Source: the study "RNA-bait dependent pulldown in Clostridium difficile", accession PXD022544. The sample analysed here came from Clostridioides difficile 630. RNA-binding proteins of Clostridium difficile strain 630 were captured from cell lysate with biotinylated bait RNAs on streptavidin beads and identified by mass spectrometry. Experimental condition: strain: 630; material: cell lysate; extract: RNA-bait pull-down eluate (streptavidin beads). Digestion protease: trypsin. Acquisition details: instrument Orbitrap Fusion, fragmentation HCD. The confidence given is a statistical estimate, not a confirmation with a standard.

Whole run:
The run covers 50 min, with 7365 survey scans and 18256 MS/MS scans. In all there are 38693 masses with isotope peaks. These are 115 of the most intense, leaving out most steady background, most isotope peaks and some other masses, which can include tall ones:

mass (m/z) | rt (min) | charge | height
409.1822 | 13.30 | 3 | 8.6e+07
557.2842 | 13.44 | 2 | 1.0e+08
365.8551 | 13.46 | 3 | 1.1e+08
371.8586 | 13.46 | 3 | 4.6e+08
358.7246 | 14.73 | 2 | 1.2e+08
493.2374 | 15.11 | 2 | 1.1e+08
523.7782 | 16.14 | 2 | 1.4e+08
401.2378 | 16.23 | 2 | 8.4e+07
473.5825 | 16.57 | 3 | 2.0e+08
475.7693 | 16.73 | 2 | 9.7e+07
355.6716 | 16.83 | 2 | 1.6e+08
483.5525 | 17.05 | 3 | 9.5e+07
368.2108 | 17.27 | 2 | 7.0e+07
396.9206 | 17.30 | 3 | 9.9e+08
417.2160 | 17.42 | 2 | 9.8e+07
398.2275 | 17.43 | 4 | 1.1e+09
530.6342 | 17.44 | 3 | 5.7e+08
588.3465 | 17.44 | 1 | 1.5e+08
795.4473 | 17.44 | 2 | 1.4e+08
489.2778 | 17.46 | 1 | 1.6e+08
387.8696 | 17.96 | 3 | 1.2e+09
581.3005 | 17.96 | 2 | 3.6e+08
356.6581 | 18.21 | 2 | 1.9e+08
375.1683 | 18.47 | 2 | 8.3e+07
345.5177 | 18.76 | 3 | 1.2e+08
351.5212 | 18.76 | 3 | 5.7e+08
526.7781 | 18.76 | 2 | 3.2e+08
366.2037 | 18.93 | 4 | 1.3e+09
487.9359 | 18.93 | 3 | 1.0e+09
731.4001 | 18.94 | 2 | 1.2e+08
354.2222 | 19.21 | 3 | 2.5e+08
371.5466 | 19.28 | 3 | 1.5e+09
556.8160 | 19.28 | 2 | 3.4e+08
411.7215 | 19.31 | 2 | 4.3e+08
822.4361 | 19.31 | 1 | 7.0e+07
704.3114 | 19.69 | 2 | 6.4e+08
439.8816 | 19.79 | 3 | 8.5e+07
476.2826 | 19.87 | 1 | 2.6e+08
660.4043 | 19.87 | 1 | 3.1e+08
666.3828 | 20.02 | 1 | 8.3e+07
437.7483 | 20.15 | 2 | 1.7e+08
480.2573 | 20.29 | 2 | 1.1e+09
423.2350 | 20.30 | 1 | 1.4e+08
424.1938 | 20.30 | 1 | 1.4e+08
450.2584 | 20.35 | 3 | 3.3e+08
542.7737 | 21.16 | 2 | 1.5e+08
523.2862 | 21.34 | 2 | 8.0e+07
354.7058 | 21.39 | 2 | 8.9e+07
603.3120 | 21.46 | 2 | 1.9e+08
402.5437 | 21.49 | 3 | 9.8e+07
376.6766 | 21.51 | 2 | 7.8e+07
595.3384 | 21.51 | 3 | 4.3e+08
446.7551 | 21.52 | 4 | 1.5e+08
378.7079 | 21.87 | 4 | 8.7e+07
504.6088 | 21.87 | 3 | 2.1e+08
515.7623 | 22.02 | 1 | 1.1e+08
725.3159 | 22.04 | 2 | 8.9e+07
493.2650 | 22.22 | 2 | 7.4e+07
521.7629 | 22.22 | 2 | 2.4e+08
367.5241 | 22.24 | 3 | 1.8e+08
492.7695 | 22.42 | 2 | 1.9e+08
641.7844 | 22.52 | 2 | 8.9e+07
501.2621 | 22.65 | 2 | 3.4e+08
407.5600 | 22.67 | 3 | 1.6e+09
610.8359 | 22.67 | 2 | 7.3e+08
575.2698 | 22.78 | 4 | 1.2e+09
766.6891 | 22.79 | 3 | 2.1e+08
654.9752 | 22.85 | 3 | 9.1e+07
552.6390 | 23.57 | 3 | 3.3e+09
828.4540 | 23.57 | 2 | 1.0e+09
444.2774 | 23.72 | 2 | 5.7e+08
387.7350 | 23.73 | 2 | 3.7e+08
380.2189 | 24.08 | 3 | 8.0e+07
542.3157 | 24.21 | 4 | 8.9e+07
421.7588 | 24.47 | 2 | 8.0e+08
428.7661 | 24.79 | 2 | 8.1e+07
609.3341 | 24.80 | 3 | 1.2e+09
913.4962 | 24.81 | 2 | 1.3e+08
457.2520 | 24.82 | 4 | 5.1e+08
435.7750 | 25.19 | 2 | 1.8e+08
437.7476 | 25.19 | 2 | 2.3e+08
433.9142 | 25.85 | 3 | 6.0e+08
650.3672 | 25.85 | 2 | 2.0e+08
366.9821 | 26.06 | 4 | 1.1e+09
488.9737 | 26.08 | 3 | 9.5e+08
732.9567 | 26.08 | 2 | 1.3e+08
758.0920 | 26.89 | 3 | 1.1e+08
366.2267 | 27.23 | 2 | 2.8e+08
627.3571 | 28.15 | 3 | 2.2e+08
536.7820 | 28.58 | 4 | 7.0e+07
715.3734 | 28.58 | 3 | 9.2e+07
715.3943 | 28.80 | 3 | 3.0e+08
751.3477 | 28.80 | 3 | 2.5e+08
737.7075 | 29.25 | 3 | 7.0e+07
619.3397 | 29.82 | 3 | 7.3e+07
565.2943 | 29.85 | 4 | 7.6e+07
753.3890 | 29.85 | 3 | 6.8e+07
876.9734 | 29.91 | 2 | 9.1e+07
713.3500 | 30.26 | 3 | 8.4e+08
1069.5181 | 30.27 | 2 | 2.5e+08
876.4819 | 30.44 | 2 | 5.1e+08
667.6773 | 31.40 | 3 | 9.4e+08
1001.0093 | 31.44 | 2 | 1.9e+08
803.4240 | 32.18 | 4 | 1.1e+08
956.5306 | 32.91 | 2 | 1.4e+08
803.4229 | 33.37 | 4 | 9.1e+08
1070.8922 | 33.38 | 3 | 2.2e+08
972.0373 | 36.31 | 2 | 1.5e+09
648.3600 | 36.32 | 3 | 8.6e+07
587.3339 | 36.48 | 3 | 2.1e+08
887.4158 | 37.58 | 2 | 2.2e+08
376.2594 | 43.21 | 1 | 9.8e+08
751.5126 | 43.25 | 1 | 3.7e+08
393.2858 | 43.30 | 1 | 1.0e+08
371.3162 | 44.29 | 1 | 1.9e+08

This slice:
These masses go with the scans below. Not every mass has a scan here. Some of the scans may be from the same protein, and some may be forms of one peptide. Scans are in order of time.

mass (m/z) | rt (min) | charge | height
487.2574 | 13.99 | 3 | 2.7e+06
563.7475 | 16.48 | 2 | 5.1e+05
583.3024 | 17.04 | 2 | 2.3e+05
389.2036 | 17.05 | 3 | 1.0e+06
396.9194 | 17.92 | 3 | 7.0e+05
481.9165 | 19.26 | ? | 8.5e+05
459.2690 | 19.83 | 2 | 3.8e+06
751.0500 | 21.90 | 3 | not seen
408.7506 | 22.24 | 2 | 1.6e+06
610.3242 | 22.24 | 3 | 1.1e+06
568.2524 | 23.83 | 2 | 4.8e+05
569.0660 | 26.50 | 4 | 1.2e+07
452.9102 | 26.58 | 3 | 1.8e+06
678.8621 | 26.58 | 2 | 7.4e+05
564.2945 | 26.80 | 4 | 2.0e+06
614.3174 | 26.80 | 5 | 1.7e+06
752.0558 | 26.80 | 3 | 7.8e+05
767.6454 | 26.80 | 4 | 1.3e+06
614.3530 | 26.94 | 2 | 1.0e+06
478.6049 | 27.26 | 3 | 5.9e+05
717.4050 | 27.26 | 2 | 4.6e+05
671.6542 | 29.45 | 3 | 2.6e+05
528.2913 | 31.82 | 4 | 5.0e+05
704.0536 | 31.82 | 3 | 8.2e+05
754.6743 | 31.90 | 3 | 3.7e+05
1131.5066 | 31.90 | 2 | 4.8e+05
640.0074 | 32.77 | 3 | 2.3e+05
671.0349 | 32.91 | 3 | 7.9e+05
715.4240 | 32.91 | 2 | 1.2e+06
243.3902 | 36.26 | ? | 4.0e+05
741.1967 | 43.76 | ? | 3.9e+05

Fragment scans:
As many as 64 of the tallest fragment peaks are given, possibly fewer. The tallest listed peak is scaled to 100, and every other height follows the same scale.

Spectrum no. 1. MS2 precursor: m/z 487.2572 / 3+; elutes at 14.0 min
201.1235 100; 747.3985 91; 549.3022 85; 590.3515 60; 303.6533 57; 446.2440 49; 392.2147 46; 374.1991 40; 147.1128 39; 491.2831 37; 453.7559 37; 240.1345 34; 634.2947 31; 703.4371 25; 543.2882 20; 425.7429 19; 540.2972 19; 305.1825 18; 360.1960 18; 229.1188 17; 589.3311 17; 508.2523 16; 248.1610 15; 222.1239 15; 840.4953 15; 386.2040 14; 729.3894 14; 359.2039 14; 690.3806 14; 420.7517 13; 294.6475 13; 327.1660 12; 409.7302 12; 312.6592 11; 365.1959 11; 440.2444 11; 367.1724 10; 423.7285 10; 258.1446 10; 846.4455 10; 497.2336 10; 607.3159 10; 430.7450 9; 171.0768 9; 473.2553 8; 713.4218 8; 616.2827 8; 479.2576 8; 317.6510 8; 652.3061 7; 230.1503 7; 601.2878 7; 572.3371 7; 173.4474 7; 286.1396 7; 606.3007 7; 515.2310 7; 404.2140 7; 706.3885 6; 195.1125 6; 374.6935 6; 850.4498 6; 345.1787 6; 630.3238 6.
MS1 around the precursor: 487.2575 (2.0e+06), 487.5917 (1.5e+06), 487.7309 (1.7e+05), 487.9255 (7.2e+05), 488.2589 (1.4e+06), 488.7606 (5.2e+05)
Peak assignments: none
Leading candidate: unidentified

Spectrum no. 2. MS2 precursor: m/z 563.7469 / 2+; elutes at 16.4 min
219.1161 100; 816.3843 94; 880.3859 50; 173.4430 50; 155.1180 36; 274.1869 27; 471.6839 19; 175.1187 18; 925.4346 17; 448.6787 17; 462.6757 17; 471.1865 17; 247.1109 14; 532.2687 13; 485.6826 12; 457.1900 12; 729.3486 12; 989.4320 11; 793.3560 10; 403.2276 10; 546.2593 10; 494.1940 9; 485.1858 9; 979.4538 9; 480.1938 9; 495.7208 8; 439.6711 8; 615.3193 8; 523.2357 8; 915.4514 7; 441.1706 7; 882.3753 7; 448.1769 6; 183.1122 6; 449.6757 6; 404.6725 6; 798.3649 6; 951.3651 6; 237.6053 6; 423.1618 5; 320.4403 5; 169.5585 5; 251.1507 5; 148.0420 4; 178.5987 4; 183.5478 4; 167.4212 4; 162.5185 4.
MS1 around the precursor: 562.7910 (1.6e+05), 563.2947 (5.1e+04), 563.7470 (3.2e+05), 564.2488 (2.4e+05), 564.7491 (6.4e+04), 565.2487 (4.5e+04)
Peak assignments: {"y1": 175.1187, "y2": 274.1869, "y3": 403.2276, "y4": 532.2687, "y6": 793.3560, "y7": 880.3859, "y8": 979.4538, "b2": 247.1109, "y6-CH4SO": 729.3486, "y7-CH4SO": 816.3843, "y8-CH4SO": 915.4514, "b2-CH4SO": 183.1122, "a2": 219.1161}
Leading candidate: M[+15.9949]VSNM[+15.9949]EEVR - very strong, 99%

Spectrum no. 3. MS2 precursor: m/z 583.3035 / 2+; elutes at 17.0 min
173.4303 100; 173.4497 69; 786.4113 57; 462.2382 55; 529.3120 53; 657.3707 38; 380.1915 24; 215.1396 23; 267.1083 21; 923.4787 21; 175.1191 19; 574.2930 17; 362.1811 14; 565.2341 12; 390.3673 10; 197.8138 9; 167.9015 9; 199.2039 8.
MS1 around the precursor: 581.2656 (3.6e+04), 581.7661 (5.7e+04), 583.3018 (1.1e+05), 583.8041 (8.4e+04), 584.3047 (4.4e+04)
Peak assignments: {"y1": 175.1191, "y5": 529.3120, "y6": 657.3707, "y7": 786.4113, "y8": 923.4787, "y8^2": 462.2382, "b3": 380.1915, "b3-H2O": 362.1811, "a2": 215.1396, "prec-H2O^2": 574.2930, "HE internal": 267.1083}
Leading candidate: EIHEQPTGVR - very strong, 99%

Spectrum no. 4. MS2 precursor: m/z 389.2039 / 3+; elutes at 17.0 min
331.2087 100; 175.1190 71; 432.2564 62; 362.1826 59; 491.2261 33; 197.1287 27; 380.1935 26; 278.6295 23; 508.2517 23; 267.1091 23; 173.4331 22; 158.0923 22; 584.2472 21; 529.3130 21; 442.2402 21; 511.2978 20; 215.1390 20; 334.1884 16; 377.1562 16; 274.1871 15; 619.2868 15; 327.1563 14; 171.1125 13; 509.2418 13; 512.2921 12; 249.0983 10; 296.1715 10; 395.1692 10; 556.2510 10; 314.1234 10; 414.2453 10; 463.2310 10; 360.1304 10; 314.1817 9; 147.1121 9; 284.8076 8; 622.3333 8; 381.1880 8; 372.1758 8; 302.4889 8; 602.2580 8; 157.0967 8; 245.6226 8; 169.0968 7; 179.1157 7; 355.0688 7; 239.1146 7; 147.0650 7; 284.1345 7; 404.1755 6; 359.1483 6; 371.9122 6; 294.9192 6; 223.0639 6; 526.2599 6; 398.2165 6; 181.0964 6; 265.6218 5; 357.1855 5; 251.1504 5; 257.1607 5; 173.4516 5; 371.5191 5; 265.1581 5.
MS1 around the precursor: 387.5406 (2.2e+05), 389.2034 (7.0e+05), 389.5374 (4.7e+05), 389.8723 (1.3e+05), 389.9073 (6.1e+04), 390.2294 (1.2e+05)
The same neutral mass as scan 3, in a different charge state and at about the same time. Recurring here: that scan's b3, y1 and y5.
Peak assignments: {"y1": 175.1190, "y2": 274.1871, "y3": 331.2087, "y4": 432.2564, "y5": 529.3130, "y5^2": 265.1581, "b3": 380.1935, "y1-NH3": 158.0923, "y2-NH3": 257.1607, "y3-NH3": 314.1817, "y4-H2O": 414.2453, "y5-H2O": 511.2978, "b3-H2O": 362.1826, "b4-H2O": 491.2261, "b5-H2O": 619.2868, "a2": 215.1390, "GV internal": 157.0967, "HE-CO internal": 239.1146, "HE-H2O internal": 249.0983, "IH internal": 251.1504, "HE internal": 267.1091, "HEQ-H2O internal": 377.1562, "HEQ internal": 395.1692, "IHEQ internal": 508.2517}
Leading candidate: EIHEQPTGVR - strong, 95%

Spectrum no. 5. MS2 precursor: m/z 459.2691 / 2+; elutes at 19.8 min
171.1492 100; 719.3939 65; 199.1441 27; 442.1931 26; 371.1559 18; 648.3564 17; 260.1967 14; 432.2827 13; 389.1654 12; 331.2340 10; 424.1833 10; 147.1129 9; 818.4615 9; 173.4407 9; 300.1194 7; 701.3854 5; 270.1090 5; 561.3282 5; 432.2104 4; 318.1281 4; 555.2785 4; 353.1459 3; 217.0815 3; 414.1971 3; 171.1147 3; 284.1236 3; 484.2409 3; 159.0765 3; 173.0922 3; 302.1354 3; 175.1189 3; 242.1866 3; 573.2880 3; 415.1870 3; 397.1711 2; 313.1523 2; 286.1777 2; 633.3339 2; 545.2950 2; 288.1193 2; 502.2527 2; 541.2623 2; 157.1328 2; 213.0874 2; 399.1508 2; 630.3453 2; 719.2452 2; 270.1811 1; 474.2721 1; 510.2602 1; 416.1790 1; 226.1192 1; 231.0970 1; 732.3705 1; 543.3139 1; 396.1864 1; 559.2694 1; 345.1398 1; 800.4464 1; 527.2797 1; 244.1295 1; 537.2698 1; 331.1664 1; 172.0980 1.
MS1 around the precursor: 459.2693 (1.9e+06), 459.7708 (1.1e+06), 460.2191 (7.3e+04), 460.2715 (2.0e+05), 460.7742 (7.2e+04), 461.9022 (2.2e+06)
Peak assignments: {"y1": 147.1129, "y2": 260.1967, "y3": 331.2340, "y4": 432.2827, "y5": 561.3282, "y6": 648.3564, "y7": 719.3939, "y8": 818.4615, "b2": 199.1441, "b3": 270.1811, "y5-H2O": 543.3139, "y6-H2O": 630.3453, "y7-H2O": 701.3854, "y8-H2O": 800.4464, "a2": 171.1492, "a3": 242.1866, "AS internal": 159.0765, "VA internal": 171.1147, "TA internal": 173.0922, "ET-H2O internal": 213.0874, "SE internal": 217.0815, "ET internal": 231.0970, "ASE-H2O internal": 270.1090, "ETA-H2O internal": 284.1236, "TAI internal": 286.1777, "ASE internal": 288.1193, "SET-H2O internal": 300.1194, "ETA internal": 302.1354, "SET internal": 318.1281, "ASET internal": 389.1654}
Leading candidate: VVASETAIK - very strong, 99%

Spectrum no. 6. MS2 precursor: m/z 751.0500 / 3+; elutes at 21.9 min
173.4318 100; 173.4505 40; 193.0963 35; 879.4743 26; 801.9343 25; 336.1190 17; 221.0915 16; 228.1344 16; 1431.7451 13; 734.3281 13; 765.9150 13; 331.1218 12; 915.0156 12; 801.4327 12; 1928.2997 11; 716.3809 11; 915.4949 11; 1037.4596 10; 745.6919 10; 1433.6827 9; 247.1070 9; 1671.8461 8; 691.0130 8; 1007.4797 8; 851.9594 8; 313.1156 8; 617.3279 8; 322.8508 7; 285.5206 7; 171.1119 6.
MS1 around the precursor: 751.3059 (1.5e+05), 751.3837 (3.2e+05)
Peak assignments: {"y12": 1431.7451, "y12^2": 716.3809, "y13^2": 765.9150, "y14^2": 801.4327, "y16^2": 879.4743, "b2": 221.0915, "b3": 336.1190, "a2": 193.0963, "AGV internal": 228.1344, "SNE-H2O internal": 313.1156, "SNE internal": 331.1218}
Leading candidate: GYDSAGVAVNSSNEKELNIRK - strong, 90%

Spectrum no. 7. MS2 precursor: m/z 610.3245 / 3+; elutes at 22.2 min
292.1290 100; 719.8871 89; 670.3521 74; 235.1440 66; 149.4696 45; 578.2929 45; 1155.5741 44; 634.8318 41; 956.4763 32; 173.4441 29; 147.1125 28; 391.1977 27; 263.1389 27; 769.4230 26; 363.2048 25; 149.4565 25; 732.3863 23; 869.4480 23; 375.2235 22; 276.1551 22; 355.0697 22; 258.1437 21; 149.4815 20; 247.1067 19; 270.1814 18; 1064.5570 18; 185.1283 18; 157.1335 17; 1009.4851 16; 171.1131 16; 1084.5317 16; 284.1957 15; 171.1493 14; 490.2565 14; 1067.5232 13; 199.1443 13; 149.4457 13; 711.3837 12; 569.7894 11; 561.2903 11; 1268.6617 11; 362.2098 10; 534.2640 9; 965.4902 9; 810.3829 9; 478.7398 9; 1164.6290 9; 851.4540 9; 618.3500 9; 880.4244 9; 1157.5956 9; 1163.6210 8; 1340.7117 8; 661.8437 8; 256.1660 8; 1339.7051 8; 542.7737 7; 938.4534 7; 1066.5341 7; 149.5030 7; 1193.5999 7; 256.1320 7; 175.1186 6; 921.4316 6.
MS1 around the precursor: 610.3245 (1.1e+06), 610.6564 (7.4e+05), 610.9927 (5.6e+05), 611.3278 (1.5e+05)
Peak assignments: {"y1": 147.1125, "y2": 276.1551, "y3": 375.2235, "y5": 618.3500, "y6": 732.3863, "y7": 869.4480, "y8": 956.4763, "y8^2": 478.7398, "y9": 1084.5317, "y9^2": 542.7737, "y10": 1155.5741, "y10^2": 578.2929, "y11": 1268.6617, "y11^2": 634.8318, "y13^2": 719.8871, "y14^2": 769.4230, "b3": 292.1290, "b4": 391.1977, "b13": 1339.7051, "b13^2": 670.3521, "y2-H2O": 258.1437, "y8-H2O": 938.4534, "y9-H2O": 1066.5341, "y9-NH3": 1067.5232, "y9-NH3^2": 534.2640, "y13-NH3^2": 711.3837, "b12-H2O": 1193.5999, "b13-NH3^2": 661.8437, "a4": 363.2048, "AI-CO internal": 157.1335, "VA internal": 171.1131, "VV-CO internal": 171.1493, "AI internal": 185.1283, "VV internal": 199.1443, "YV-CO internal": 235.1440, "AIA internal": 256.1660, "YV internal": 263.1389, "VVA internal": 270.1814, "VAI internal": 284.1957, "YVV internal": 362.2098, "b13 M+1": 1340.7117}
Leading candidate: GAYVVAIAQSHNKDVEK - very strong, 99%

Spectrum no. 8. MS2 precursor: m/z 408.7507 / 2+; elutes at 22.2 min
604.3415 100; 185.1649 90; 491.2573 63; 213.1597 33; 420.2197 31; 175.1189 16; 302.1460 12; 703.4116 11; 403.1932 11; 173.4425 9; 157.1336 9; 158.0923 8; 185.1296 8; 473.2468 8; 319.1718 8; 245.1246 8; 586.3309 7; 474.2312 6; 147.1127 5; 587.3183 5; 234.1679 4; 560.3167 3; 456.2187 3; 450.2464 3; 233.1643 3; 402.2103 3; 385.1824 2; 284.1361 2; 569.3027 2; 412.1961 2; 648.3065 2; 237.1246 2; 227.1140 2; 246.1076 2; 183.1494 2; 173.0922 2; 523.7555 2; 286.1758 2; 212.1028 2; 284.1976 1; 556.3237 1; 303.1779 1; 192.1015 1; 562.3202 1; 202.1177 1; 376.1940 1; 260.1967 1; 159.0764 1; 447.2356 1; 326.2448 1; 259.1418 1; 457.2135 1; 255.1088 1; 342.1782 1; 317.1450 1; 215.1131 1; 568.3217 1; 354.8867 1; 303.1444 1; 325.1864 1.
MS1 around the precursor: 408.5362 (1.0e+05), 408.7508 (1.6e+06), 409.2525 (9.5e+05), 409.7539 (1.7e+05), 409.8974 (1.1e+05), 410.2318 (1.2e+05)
Peak assignments: {"y1": 175.1189, "y3": 319.1718, "y4": 420.2197, "y5": 491.2573, "y6": 604.3415, "y7": 703.4116, "b2": 213.1597, "b3": 326.2448, "y1-NH3": 158.0923, "y2-NH3": 245.1246, "y3-NH3": 302.1460, "y4-H2O": 402.2103, "y4-NH3": 403.1932, "y5-H2O": 473.2468, "y5-NH3": 474.2312, "y5-H2O^2": 237.1246, "y6-H2O": 586.3309, "y6-NH3": 587.3183, "a2": 185.1649, "IA-CO internal": 157.1336, "TG internal": 159.0764, "AT internal": 173.0922, "IA internal": 185.1296, "TGS internal": 246.1076, "VIA internal": 284.1976, "IAT internal": 286.1758, "ATGS internal": 317.1450}
Leading candidate: LVIATGSR - very strong, 99%

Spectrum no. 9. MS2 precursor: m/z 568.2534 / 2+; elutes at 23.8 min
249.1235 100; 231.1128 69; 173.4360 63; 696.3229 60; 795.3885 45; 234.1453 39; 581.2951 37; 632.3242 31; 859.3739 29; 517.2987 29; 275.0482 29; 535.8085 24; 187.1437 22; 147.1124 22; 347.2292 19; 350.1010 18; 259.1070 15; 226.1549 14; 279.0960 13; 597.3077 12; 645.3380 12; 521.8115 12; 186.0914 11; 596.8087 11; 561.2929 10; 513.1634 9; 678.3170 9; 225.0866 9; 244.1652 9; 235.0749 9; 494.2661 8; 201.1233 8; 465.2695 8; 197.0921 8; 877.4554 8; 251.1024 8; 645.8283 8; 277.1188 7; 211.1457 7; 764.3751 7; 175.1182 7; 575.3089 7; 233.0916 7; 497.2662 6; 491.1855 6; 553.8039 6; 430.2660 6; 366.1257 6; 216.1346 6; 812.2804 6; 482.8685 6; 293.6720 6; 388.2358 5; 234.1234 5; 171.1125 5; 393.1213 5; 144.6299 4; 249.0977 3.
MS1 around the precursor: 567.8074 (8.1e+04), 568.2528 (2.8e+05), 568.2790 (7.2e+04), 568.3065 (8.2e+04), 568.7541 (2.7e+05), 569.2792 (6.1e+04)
Peak assignments: {"y1": 147.1124, "y2": 234.1453, "y3": 347.2292, "y4": 494.2661, "y5": 581.2951, "y6": 696.3229, "b2": 277.1188, "y2-H2O": 216.1346, "y4-CH4SO": 430.2660, "y5-CH4SO": 517.2987, "y6-CH4SO": 632.3242, "y6-H2O": 678.3170, "y7-CH4SO": 795.3885, "b2-H2O": 259.1070, "a2": 249.1235, "DSM[+15.9949] internal": 350.1010, "YDSM[+15.9949] internal": 513.1634}
Leading candidate: EFYDSM[+15.9949]ISK - very strong, 99%

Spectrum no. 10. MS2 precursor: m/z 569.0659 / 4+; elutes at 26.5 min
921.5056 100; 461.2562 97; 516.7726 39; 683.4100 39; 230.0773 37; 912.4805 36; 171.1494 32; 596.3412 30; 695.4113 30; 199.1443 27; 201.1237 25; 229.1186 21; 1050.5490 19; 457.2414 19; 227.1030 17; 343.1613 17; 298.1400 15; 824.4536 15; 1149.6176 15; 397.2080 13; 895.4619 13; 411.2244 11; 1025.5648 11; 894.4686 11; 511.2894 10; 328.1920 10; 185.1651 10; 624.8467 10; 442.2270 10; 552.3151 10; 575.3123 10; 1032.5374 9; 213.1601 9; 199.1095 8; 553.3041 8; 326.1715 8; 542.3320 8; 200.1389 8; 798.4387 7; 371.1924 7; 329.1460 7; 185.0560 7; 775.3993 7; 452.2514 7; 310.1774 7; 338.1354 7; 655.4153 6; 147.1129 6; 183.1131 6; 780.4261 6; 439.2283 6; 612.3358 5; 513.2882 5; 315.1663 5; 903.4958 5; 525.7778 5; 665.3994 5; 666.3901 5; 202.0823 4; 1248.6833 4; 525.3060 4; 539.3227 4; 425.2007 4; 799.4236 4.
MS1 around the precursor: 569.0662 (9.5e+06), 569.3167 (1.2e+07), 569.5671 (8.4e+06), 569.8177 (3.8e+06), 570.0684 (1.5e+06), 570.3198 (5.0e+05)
Peak assignments: none
Leading candidate: none found
Several fragments fit a peptide of similar m/z: KAQELINNIVVEPEVGKTYK (4+, m/z 568.82): y1 147.1129, b2 200.1389, y2 310.1774, y3 411.2244, b4 457.2414, y4 539.3227, y5 596.3412, b6 683.4100, y6 695.4113, y7 824.4536, y8 921.5056, y9 1050.5490, y10 1149.6176, y11 1248.6833

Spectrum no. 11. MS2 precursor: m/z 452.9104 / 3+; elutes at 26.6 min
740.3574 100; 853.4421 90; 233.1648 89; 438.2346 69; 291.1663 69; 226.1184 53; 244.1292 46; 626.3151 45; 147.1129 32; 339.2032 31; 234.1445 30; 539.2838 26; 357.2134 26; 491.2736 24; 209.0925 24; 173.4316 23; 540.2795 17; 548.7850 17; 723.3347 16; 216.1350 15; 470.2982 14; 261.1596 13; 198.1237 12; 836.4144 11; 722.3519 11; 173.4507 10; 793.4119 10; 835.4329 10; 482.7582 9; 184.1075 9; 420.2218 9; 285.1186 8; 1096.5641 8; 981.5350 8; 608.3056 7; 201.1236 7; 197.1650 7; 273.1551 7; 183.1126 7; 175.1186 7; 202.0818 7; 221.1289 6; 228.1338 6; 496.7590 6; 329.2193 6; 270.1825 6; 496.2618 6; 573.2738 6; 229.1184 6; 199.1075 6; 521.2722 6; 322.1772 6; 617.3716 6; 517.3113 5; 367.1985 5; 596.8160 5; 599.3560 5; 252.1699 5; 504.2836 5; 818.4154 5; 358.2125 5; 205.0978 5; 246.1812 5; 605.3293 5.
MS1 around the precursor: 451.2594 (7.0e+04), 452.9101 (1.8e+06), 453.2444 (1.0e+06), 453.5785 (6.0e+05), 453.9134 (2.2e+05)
Peak assignments: {"y1": 147.1129, "y2": 234.1445, "y3": 291.1663, "y4": 438.2346, "y5": 539.2838, "y6": 626.3151, "y7": 740.3574, "y8": 853.4421, "y9": 981.5350, "y9^2": 491.2736, "y10": 1096.5641, "y10^2": 548.7850, "y11^2": 605.3293, "b2": 261.1596, "b4": 504.2836, "b5": 617.3716, "y2-H2O": 216.1350, "y3-H2O": 273.1551, "y4-H2O": 420.2218, "y5-H2O": 521.2722, "y6-H2O": 608.3056, "y7-H2O": 722.3519, "y7-NH3": 723.3347, "y8-H2O": 835.4329, "y8-NH3": 836.4144, "y9-NH3^2": 482.7582, "y11-NH3^2": 596.8160, "b4-NH3^2": 244.1292, "b5-H2O": 599.3560, "a2": 233.1648, "LD-CO internal": 201.1236, "NS internal": 202.0818, "FG internal": 205.0978, "LN internal": 228.1338, "LD internal": 229.1184, "LDK internal": 357.2134, "LDKL internal": 470.2982}
Leading candidate: FLDKLNSTFGSK - very strong, 99%

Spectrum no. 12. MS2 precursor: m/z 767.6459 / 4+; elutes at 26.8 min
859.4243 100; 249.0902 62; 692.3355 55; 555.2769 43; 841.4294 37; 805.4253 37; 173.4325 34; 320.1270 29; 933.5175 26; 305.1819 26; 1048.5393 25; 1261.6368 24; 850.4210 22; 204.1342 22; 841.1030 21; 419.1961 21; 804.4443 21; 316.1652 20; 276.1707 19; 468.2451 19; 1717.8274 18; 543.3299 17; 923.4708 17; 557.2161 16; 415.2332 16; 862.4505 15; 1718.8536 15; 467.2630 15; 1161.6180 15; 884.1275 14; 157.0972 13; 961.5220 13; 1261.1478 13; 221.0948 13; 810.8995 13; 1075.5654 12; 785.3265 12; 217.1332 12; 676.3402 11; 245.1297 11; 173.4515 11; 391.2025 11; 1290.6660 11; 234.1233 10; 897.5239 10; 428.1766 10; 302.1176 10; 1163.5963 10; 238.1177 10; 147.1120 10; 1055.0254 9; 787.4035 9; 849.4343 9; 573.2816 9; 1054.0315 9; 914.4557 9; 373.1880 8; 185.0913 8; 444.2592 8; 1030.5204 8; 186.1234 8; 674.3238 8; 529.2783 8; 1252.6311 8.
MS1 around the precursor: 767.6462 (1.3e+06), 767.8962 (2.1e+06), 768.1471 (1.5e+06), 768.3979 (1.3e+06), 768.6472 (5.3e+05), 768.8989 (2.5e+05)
Peak assignments: {"y1": 147.1120, "y2": 204.1342, "y3": 305.1819, "y4": 468.2451, "y5": 555.2769, "y6": 692.3355, "y7": 805.4253, "y8": 933.5175, "y8^2": 467.2630, "y9": 1048.5393, "y10": 1161.6180, "y11": 1290.6660, "y14^2": 810.8995, "y15": 1717.8274, "y15^2": 859.4243, "y15^3": 573.2816, "y16^2": 923.4708, "y18^2": 1054.0315, "y22^2": 1261.1478, "y22^3": 841.1030, "b2": 249.0902, "b3": 320.1270, "b4": 419.1961, "b8": 862.4505, "b9": 961.5220, "b10": 1075.5654, "y2-H2O": 186.1234, "y6-H2O": 674.3238, "y7-H2O": 787.4035, "y9-H2O": 1030.5204, "y15-H2O^2": 850.4210, "y16-H2O^2": 914.4557, "y22-NH3^2": 1252.6311, "b2-CH4SO": 185.0913, "b3-H2O": 302.1176, "b5-H2O": 529.2783, "b9-CH4SO": 897.5239, "a2": 221.0948, "a4": 391.2025, "PF-CO internal": 217.1332, "PF internal": 245.1297, "FK internal": 276.1707, "PFA internal": 316.1652, "PFAV internal": 415.2332, "PSNE internal": 428.1766, "KPFA internal": 444.2592, "PSNEE internal": 557.2161}
Leading candidate: M[+15.9949]TAVKPFAVNFKPSNEEIDKLHSYTGK - very strong, 99%

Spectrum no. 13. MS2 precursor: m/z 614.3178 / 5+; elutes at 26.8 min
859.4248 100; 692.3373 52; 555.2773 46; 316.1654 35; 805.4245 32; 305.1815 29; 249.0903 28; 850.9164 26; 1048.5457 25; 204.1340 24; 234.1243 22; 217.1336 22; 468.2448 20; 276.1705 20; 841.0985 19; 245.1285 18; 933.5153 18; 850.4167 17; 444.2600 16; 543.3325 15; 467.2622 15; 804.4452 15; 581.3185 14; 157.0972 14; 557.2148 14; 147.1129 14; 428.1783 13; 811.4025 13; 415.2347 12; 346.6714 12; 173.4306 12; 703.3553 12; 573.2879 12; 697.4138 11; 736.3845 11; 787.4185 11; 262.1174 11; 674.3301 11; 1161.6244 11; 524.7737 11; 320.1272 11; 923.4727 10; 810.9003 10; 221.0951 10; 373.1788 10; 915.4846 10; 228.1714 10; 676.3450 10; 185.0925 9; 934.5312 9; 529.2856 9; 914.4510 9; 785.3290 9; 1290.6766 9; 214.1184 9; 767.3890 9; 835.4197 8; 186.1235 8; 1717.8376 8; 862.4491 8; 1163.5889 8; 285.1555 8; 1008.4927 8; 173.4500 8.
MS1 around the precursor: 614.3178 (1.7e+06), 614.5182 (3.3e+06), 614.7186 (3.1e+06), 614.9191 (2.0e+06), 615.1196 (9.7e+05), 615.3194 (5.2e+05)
The same neutral mass as scan 12, at another charge and at about the same time. The peaks in common include scan 12's y10, y11, y14^2, y15, y15^2, y15^3, y16^2 and y22^3.
Peak assignments: {"y1": 147.1129, "y2": 204.1340, "y3": 305.1815, "y4": 468.2448, "y5": 555.2773, "y6": 692.3373, "y6^2": 346.6714, "y7": 805.4245, "y8": 933.5153, "y8^2": 467.2622, "y9": 1048.5457, "y9^2": 524.7737, "y10": 1161.6244, "y10^2": 581.3185, "y11": 1290.6766, "y13^2": 767.3890, "y14^2": 810.9003, "y15": 1717.8376, "y15^2": 859.4248, "y15^3": 573.2879, "y16^2": 923.4727, "y22^3": 841.0985, "b2": 249.0903, "b3": 320.1272, "b8": 862.4491, "y2-H2O": 186.1235, "y6-H2O": 674.3301, "y7-H2O": 787.4185, "y15-H2O^2": 850.4167, "y15-NH3^2": 850.9164, "b2-CH4SO": 185.0925, "b5-H2O": 529.2856, "a2": 221.0951, "VN internal": 214.1184, "PF-CO internal": 217.1336, "VK internal": 228.1714, "NF-CO internal": 234.1243, "PF internal": 245.1285, "NF internal": 262.1174, "FK internal": 276.1705, "AVN internal": 285.1555, "PFA internal": 316.1654, "PFAV internal": 415.2347, "PSNE internal": 428.1783, "KPFA internal": 444.2600, "PFAVNF internal": 676.3450, "y14^2 M+1": 811.4025}
Leading candidate: M[+15.9949]TAVKPFAVNFKPSNEEIDKLHSYTGK - very strong, 99%

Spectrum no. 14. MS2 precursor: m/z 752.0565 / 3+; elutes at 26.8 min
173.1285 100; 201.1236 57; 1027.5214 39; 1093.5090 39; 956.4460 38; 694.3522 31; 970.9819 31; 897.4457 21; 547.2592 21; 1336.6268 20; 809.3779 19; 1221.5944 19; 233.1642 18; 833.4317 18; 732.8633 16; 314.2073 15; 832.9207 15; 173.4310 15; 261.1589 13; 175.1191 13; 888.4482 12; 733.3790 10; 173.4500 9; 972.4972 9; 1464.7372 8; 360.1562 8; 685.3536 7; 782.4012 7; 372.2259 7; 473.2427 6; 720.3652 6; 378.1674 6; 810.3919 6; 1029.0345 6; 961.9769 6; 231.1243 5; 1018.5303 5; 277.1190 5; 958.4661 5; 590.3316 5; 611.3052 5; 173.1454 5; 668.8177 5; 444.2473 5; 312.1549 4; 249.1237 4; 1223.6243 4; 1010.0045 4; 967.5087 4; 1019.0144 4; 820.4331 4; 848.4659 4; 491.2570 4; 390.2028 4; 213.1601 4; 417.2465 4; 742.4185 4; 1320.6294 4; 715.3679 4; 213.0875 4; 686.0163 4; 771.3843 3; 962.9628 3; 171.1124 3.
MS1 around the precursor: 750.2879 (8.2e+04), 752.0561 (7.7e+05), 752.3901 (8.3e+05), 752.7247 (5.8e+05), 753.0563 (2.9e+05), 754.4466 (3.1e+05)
Peak assignments: {"y1": 175.1191, "y3": 417.2465, "y5": 694.3522, "y6": 809.3779, "y7": 956.4460, "y8": 1093.5090, "y8^2": 547.2592, "y9": 1221.5944, "y9^2": 611.3052, "y10": 1336.6268, "y10^2": 668.8177, "y11": 1464.7372, "y11^2": 732.8633, "y12^2": 782.4012, "y13^2": 832.9207, "y14^2": 897.4457, "y15^2": 970.9819, "y16^2": 1027.5214, "y16^3": 685.3536, "b2": 201.1236, "b3": 314.2073, "y14-H2O^2": 888.4482, "y15-H2O^2": 961.9769, "y16-NH3^2": 1019.0144, "a2": 173.1285, "VL internal": 213.1601, "LF-CO internal": 233.1642, "FE-CO internal": 249.1237, "LF internal": 261.1589, "FE internal": 277.1190, "FET-H2O internal": 360.1562, "KDK internal": 372.2259, "FET internal": 378.1674, "LFE internal": 390.2028, "TVKD internal": 444.2473}
Leading candidate: TVLFETVKDKHFDNYIER - very strong, 99%

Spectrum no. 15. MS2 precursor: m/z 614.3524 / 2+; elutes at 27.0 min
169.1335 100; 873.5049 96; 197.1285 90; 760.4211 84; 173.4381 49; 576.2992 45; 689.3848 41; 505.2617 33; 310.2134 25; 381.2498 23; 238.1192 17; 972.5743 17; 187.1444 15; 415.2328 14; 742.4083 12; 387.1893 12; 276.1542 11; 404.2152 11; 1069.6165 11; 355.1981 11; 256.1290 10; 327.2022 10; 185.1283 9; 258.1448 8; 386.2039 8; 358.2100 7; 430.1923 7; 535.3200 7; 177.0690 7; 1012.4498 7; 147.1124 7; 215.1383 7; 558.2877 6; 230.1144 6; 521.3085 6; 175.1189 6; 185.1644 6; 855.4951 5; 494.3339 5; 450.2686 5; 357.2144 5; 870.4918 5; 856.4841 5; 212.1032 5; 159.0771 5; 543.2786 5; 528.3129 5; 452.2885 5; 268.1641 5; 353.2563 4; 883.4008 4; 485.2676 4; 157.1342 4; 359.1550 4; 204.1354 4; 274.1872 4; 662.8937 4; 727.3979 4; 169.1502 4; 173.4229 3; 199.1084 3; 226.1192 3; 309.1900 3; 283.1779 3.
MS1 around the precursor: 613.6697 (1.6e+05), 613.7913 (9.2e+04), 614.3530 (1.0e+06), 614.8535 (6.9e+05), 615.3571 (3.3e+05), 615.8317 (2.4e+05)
Peak assignments: {"y1": 147.1124, "y2": 276.1542, "y3": 404.2152, "y4": 505.2617, "y5": 576.2992, "y6": 689.3848, "y7": 760.4211, "y8": 873.5049, "y9": 972.5743, "y10": 1069.6165, "y10^2": 535.3200, "b2": 159.0771, "b3": 256.1290, "b4": 355.1981, "y2-H2O": 258.1448, "y3-H2O": 386.2039, "y3-NH3": 387.1893, "y5-H2O": 558.2877, "y7-H2O": 742.4083, "y8-H2O": 855.4951, "y8-NH3": 856.4841, "b3-H2O": 238.1192, "b5-H2O": 450.2686, "b6-H2O": 521.3085, "a4": 327.2022, "IA-CO internal": 157.1342, "PV-CO internal": 169.1335, "IA internal": 185.1283, "PV internal": 197.1285, "TP internal": 199.1084, "TQ-H2O internal": 212.1032, "TQ internal": 230.1144, "PVI internal": 310.2134, "AIAT internal": 357.2144, "TQE internal": 359.1550, "PVIA internal": 381.2498, "ATQE internal": 430.1923, "PVIAI internal": 494.3339}
Leading candidate: GTPVIAIATQEK - very strong, 99%

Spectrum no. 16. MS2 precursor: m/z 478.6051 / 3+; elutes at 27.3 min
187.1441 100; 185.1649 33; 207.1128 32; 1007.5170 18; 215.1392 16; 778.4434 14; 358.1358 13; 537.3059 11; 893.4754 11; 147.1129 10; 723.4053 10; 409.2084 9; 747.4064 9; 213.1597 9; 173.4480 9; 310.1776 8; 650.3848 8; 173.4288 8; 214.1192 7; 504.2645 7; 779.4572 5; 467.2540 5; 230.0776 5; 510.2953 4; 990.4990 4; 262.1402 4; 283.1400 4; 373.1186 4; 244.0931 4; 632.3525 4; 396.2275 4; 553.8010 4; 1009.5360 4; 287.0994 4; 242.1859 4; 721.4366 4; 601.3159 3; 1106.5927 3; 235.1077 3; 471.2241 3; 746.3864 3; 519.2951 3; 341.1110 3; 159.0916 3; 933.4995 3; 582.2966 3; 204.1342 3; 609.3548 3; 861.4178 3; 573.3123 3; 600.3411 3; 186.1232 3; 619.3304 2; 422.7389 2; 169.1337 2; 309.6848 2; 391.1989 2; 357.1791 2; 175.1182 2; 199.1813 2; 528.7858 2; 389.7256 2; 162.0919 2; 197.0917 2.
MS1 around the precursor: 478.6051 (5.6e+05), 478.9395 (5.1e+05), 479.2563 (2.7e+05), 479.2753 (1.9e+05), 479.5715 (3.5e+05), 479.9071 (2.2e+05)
Peak assignments: {"y1": 147.1129, "y2": 262.1402, "y3": 409.2084, "y4": 537.3059, "y5": 650.3848, "y6": 721.4366, "y7": 778.4434, "y7^2": 389.7256, "y8": 893.4754, "y9": 1007.5170, "y9^2": 504.2645, "y10": 1106.5927, "y10^2": 553.8010, "b2": 215.1392, "y3-H2O": 391.1989, "y4-H2O": 519.2951, "y9-NH3": 990.4990, "a2": 187.1441, "IV-CO internal": 185.1649, "VN-CO internal": 186.1232, "IV internal": 213.1597, "VN internal": 214.1192, "ND internal": 230.0776, "IK internal": 242.1859, "DGA internal": 244.0931, "NDG internal": 287.0994, "DGAI internal": 357.1791, "NDGA internal": 358.1358}
Leading candidate: TIIVNDGAIKFDK - very strong, 99%

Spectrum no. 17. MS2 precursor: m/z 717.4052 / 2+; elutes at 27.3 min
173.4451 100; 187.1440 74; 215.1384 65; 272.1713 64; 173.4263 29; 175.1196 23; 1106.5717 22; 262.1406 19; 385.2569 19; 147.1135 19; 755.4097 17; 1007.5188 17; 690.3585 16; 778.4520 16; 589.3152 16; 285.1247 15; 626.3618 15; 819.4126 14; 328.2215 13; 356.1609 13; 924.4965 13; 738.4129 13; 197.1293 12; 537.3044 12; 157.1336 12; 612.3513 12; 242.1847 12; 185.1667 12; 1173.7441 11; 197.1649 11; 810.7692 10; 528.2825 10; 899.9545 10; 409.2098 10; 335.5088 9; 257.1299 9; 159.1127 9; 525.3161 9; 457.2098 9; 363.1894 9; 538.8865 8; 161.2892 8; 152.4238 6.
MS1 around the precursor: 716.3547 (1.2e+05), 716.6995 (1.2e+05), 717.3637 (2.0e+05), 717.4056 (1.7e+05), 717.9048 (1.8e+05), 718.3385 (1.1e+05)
The same neutral mass as scan 16, in a different charge state and at about the same time. The peaks in common include scan 16's b2, y1, y2, y3, y4, y7 and y9.
Peak assignments: {"y1": 147.1135, "y2": 262.1406, "y3": 409.2098, "y4": 537.3044, "y7": 778.4520, "y9": 1007.5188, "b2": 215.1384, "b3": 328.2215, "b2-H2O": 197.1293, "a2": 187.1440}
Leading candidate: TIIVNDGAIKFDK - very strong, 99%

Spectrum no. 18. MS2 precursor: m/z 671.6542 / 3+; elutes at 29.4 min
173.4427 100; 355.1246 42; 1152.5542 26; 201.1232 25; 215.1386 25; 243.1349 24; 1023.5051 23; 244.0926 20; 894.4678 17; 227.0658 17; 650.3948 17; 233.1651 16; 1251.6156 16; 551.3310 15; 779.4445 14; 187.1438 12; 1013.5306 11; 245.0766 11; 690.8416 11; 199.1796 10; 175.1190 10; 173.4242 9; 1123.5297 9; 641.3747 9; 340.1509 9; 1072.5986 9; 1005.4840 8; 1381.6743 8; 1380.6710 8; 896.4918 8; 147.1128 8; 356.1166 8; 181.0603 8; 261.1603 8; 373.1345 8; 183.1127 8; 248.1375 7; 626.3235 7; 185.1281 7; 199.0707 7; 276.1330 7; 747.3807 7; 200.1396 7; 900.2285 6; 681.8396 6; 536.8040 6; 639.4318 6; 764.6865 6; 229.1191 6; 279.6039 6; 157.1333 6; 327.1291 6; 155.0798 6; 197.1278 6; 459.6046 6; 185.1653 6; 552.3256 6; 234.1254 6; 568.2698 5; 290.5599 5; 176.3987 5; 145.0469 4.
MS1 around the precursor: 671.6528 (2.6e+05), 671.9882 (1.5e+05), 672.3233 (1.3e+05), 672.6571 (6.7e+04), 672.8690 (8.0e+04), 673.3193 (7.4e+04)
Peak assignments: {"y1": 147.1128, "y4": 551.3310, "y5": 650.3948, "y6": 779.4445, "y7": 894.4678, "y8": 1023.5051, "y9": 1152.5542, "y10": 1251.6156, "y10^2": 626.3235, "y11": 1380.6710, "y11^2": 690.8416, "y12^2": 747.3807, "b2": 245.0766, "b3": 373.1345, "y8-H2O": 1005.4840, "y9-NH3^2": 568.2698, "y11-H2O^2": 681.8396, "b2-H2O": 227.0658, "b3-H2O": 355.1246, "y11 M+1": 1381.6743}
Leading candidate: EDQFIEVEEDEVTFRK - very strong, 99%

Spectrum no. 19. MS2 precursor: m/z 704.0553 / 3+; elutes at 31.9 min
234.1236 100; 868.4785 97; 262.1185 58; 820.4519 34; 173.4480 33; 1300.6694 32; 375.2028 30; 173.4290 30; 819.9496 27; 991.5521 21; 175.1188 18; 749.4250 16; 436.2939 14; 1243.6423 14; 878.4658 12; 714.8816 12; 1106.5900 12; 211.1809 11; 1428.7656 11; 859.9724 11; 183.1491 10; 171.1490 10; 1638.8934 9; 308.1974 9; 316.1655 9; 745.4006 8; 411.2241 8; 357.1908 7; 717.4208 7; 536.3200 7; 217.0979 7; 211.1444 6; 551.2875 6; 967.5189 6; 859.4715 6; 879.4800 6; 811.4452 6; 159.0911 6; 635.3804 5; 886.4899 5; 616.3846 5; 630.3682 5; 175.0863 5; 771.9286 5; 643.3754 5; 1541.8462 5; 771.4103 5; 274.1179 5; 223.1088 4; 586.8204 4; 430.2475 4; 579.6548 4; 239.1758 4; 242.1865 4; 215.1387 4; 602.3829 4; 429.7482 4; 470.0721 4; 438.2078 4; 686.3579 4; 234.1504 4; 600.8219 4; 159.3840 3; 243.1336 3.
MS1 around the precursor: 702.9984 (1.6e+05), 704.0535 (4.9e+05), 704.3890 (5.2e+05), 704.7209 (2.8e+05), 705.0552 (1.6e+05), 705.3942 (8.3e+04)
Peak assignments: {"y1": 175.1188, "y4": 536.3200, "y5": 635.3804, "y6": 749.4250, "y7": 878.4658, "y8": 991.5521, "y9": 1106.5900, "y10": 1243.6423, "y11": 1300.6694, "y12": 1428.7656, "y12^2": 714.8816, "y13": 1541.8462, "y14": 1638.8934, "y14^2": 819.9496, "y15^2": 868.4785, "b2": 262.1185, "b3": 375.2028, "y14-NH3^2": 811.4452, "y15-H2O^2": 859.4715, "y15-NH3^2": 859.9724, "b3-H2O": 357.1908, "a2": 234.1236, "IP-CO internal": 183.1491, "IP internal": 211.1444, "TL internal": 215.1387, "IK internal": 242.1865, "LE internal": 243.1336, "IPP internal": 308.1974, "PPIK internal": 436.2939, "KGHD internal": 438.2078, "PPIKGH internal": 630.3682, "y14^2 M+1": 820.4519}
Leading candidate: NFIPPIKGHDLENVFTLR - very strong, 99%

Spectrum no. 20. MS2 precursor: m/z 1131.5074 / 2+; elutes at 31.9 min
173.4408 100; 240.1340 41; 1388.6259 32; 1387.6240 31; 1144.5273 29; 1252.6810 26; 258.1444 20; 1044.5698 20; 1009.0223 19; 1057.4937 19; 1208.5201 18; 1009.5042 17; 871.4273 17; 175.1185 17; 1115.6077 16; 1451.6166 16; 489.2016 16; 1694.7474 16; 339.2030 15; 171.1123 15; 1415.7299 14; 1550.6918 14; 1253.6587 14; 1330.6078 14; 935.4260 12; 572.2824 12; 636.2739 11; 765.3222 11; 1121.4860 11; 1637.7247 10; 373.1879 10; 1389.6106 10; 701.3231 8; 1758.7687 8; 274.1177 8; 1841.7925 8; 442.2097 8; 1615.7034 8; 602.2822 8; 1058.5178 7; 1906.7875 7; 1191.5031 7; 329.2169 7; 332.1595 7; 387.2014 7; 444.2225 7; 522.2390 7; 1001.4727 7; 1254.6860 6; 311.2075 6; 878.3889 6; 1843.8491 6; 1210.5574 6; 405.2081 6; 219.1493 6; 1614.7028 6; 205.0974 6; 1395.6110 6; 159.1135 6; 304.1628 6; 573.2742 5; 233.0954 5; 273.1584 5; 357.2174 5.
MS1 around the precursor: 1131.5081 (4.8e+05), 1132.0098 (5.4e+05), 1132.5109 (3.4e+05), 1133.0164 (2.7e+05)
Peak assignments: {"y1": 175.1185, "y2": 304.1628, "y4": 522.2390, "y5": 636.2739, "y6": 765.3222, "y7": 878.3889, "y8": 935.4260, "y10": 1121.4860, "y11": 1208.5201, "y13": 1451.6166, "y14": 1614.7028, "y16": 1758.7687, "b2": 171.1123, "b3": 258.1444, "b4": 357.2174, "y3-CH4SO": 387.2014, "y5-CH4SO": 572.2824, "y6-CH4SO": 701.3231, "y8-CH4SO": 871.4273, "y10-CH4SO": 1057.4937, "y11-CH4SO": 1144.5273, "y11-NH3": 1191.5031, "y12-CH4SO": 1330.6078, "y13-CH4SO": 1387.6240, "y14-CH4SO": 1550.6918, "y15-CH4SO": 1637.7247, "y16-CH4SO": 1694.7474, "b3-H2O": 240.1340, "b4-H2O": 339.2030, "a4": 329.2169, "y13-CH4SO M+1": 1388.6259, "y14 M+1": 1615.7034}
Leading candidate: VASVFGSYGWSGEGIENAM[+15.9949]ER - very strong, 99%

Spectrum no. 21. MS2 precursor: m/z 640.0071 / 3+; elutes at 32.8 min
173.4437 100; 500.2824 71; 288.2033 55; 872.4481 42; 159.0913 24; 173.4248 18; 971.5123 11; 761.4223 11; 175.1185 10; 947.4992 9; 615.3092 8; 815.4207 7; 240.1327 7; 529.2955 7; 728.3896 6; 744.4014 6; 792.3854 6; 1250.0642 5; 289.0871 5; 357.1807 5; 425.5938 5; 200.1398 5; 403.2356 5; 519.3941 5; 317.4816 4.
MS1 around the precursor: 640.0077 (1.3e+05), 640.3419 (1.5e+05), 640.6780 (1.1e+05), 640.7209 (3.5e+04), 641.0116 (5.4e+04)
Peak assignments: {"y1": 175.1185, "y2": 288.2033, "y3": 403.2356, "y4": 500.2824, "y5": 615.3092, "y6": 728.3896, "y7": 815.4207, "y8": 872.4481, "y9": 971.5123, "b6": 761.4223, "b7": 947.4992, "b6-NH3": 744.4014, "Imm-W": 159.0913}
Leading candidate: IKENLYWVGSLDPDLR - very strong, 99%

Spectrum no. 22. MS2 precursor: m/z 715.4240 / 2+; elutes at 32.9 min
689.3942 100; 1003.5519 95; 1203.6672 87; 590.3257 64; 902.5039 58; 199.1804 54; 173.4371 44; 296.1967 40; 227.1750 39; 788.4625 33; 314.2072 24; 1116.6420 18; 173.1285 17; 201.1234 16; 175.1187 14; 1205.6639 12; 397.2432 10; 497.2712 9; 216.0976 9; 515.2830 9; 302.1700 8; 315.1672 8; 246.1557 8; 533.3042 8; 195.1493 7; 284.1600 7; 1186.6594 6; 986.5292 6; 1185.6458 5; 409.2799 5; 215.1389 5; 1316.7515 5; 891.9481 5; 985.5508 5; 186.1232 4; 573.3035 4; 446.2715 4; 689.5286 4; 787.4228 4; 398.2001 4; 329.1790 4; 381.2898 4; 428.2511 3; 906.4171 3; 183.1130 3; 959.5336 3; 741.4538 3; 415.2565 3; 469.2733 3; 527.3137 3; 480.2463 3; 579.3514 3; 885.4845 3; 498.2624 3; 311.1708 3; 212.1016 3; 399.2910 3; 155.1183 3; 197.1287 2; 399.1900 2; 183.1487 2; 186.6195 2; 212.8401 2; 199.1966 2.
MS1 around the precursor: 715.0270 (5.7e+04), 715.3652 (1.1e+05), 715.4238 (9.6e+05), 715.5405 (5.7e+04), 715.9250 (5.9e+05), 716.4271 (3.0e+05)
Peak assignments: {"y1": 175.1187, "y2": 246.1557, "y4": 446.2715, "y5": 533.3042, "y6": 590.3257, "y7": 689.3942, "y8": 788.4625, "y9": 902.5039, "y10": 1003.5519, "y11": 1116.6420, "y12": 1203.6672, "y13": 1316.7515, "b2": 227.1750, "b3": 314.2072, "b7": 741.4538, "y6-NH3": 573.3035, "y9-NH3": 885.4845, "y10-NH3": 986.5292, "b3-H2O": 296.1967, "b4-H2O": 409.2799, "a2": 199.1804, "LS-CO internal": 173.1285, "LS-H2O internal": 183.1130, "IT-H2O internal": 197.1287, "LS internal": 201.1234, "IT internal": 215.1389, "TN internal": 216.0976, "SIT-H2O internal": 284.1600, "SIT internal": 302.1700, "ITN-H2O internal": 311.1708, "TNV internal": 315.1672, "ITN internal": 329.1790, "LSIT internal": 415.2565, "ITNV internal": 428.2511}
Leading candidate: ILSITNVVGSSIAR - very strong, 99%

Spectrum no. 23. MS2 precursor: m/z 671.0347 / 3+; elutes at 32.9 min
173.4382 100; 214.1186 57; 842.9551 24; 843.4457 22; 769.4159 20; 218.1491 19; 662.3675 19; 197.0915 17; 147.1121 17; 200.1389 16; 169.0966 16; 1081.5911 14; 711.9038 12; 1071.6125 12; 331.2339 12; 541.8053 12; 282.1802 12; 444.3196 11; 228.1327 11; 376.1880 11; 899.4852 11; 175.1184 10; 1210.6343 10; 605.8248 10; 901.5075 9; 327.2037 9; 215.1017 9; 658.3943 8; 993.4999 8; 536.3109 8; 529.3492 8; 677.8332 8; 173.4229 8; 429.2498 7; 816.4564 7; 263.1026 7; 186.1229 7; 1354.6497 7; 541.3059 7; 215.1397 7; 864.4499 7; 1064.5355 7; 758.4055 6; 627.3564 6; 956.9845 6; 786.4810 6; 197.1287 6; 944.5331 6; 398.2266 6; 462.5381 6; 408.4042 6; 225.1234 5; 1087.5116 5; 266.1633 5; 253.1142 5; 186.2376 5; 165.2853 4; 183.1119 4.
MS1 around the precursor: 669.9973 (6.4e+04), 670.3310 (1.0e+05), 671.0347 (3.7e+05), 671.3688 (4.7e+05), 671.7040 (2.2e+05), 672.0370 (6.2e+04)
Peak assignments: {"y1": 147.1121, "y2": 218.1491, "y3": 331.2339, "y4": 444.3196, "y7": 816.4564, "y8": 944.5331, "y9": 1081.5911, "y9^2": 541.3059, "y10": 1210.6343, "y10^2": 605.8248, "y12^2": 711.9038, "y13^2": 769.4159, "y14^2": 842.9551, "y15^2": 899.4852, "b2": 214.1186, "b3": 327.2037, "b11^2": 662.3675, "y2-H2O": 200.1389, "b2-NH3": 197.0915, "a2": 186.1229, "DV internal": 215.1017, "NL internal": 228.1327, "FD internal": 263.1026, "HK internal": 266.1633, "LFD internal": 376.1880}
Leading candidate: VNLFDVIEHKQEDILAK - very strong, 99%

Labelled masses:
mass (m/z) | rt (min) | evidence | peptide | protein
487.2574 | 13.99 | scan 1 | unlabelled | -
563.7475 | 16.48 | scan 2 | M[+15.9949]VSNM[+15.9949]EEVR | glmS
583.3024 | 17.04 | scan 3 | EIHEQPTGVR | glmS
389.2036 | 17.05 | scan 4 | EIHEQPTGVR | glmS
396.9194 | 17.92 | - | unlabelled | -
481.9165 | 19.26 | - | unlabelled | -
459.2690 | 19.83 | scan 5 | VVASETAIK | Oxidoreductase (Q186H7)
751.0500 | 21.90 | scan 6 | GYDSAGVAVNSSNEKELNIRK | glmS
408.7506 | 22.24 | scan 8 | LVIATGSR | Oxidoreductase (Q186H7)
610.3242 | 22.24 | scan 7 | GAYVVAIAQSHNKDVEK | glmS
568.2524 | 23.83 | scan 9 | EFYDSM[+15.9949]ISK | glmS
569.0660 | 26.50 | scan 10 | unlabelled | -
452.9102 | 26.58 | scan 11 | FLDKLNSTFGSK | Oxidoreductase (Q186H7)
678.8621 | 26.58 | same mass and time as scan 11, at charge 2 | FLDKLNSTFGSK | Oxidoreductase (Q186H7)
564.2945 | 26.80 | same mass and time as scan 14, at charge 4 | TVLFETVKDKHFDNYIER | Oxidoreductase (Q186H7)
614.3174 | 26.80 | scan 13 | M[+15.9949]TAVKPFAVNFKPSNEEIDKLHSYTGK | Oxidoreductase (Q186H7)
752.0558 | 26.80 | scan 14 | TVLFETVKDKHFDNYIER | Oxidoreductase (Q186H7)
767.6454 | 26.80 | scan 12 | M[+15.9949]TAVKPFAVNFKPSNEEIDKLHSYTGK | Oxidoreductase (Q186H7)
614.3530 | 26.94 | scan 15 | GTPVIAIATQEK | glmS
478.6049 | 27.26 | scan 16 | TIIVNDGAIKFDK | Oxidoreductase (Q186H7)
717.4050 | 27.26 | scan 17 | TIIVNDGAIKFDK | Oxidoreductase (Q186H7)
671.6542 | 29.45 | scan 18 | EDQFIEVEEDEVTFRK | Oxidoreductase (Q186H7)
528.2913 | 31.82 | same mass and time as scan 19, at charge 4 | NFIPPIKGHDLENVFTLR | Oxidoreductase (Q186H7)
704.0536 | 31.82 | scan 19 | NFIPPIKGHDLENVFTLR | Oxidoreductase (Q186H7)
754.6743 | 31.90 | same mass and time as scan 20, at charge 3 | VASVFGSYGWSGEGIENAM[+15.9949]ER | Oxidoreductase (Q186H7)
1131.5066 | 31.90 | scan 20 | VASVFGSYGWSGEGIENAM[+15.9949]ER | Oxidoreductase (Q186H7)
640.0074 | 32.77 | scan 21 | IKENLYWVGSLDPDLR | Oxidoreductase (Q186H7)
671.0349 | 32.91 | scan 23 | VNLFDVIEHKQEDILAK | Oxidoreductase (Q186H7)
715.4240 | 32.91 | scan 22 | ILSITNVVGSSIAR | glmS
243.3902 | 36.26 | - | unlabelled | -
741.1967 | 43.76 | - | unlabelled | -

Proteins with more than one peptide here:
- Scans 2, 3, 4, 6, 7, 9, 15 and 22: 7 peptides of Glutamine--fructose-6-phosphate aminotransferase [isomerizing] (glmS, Q18CK9). These scans cover residues 28-48, 257-266, 371-384, 430-438, 515-526, 531-539 and 542-558 of its 610 residues.
- Scans 5, 8, 11, 12, 13, 14, 16, 17, 18, 19, 20, 21 and 23: 11 peptides of Oxidoreductase (CD630_16230, Q186H7). These scans cover residues 8-23, 48-65, 104-112, 289-305, 343-363, 369-407, 438-453 and 542-580 of its 843 residues.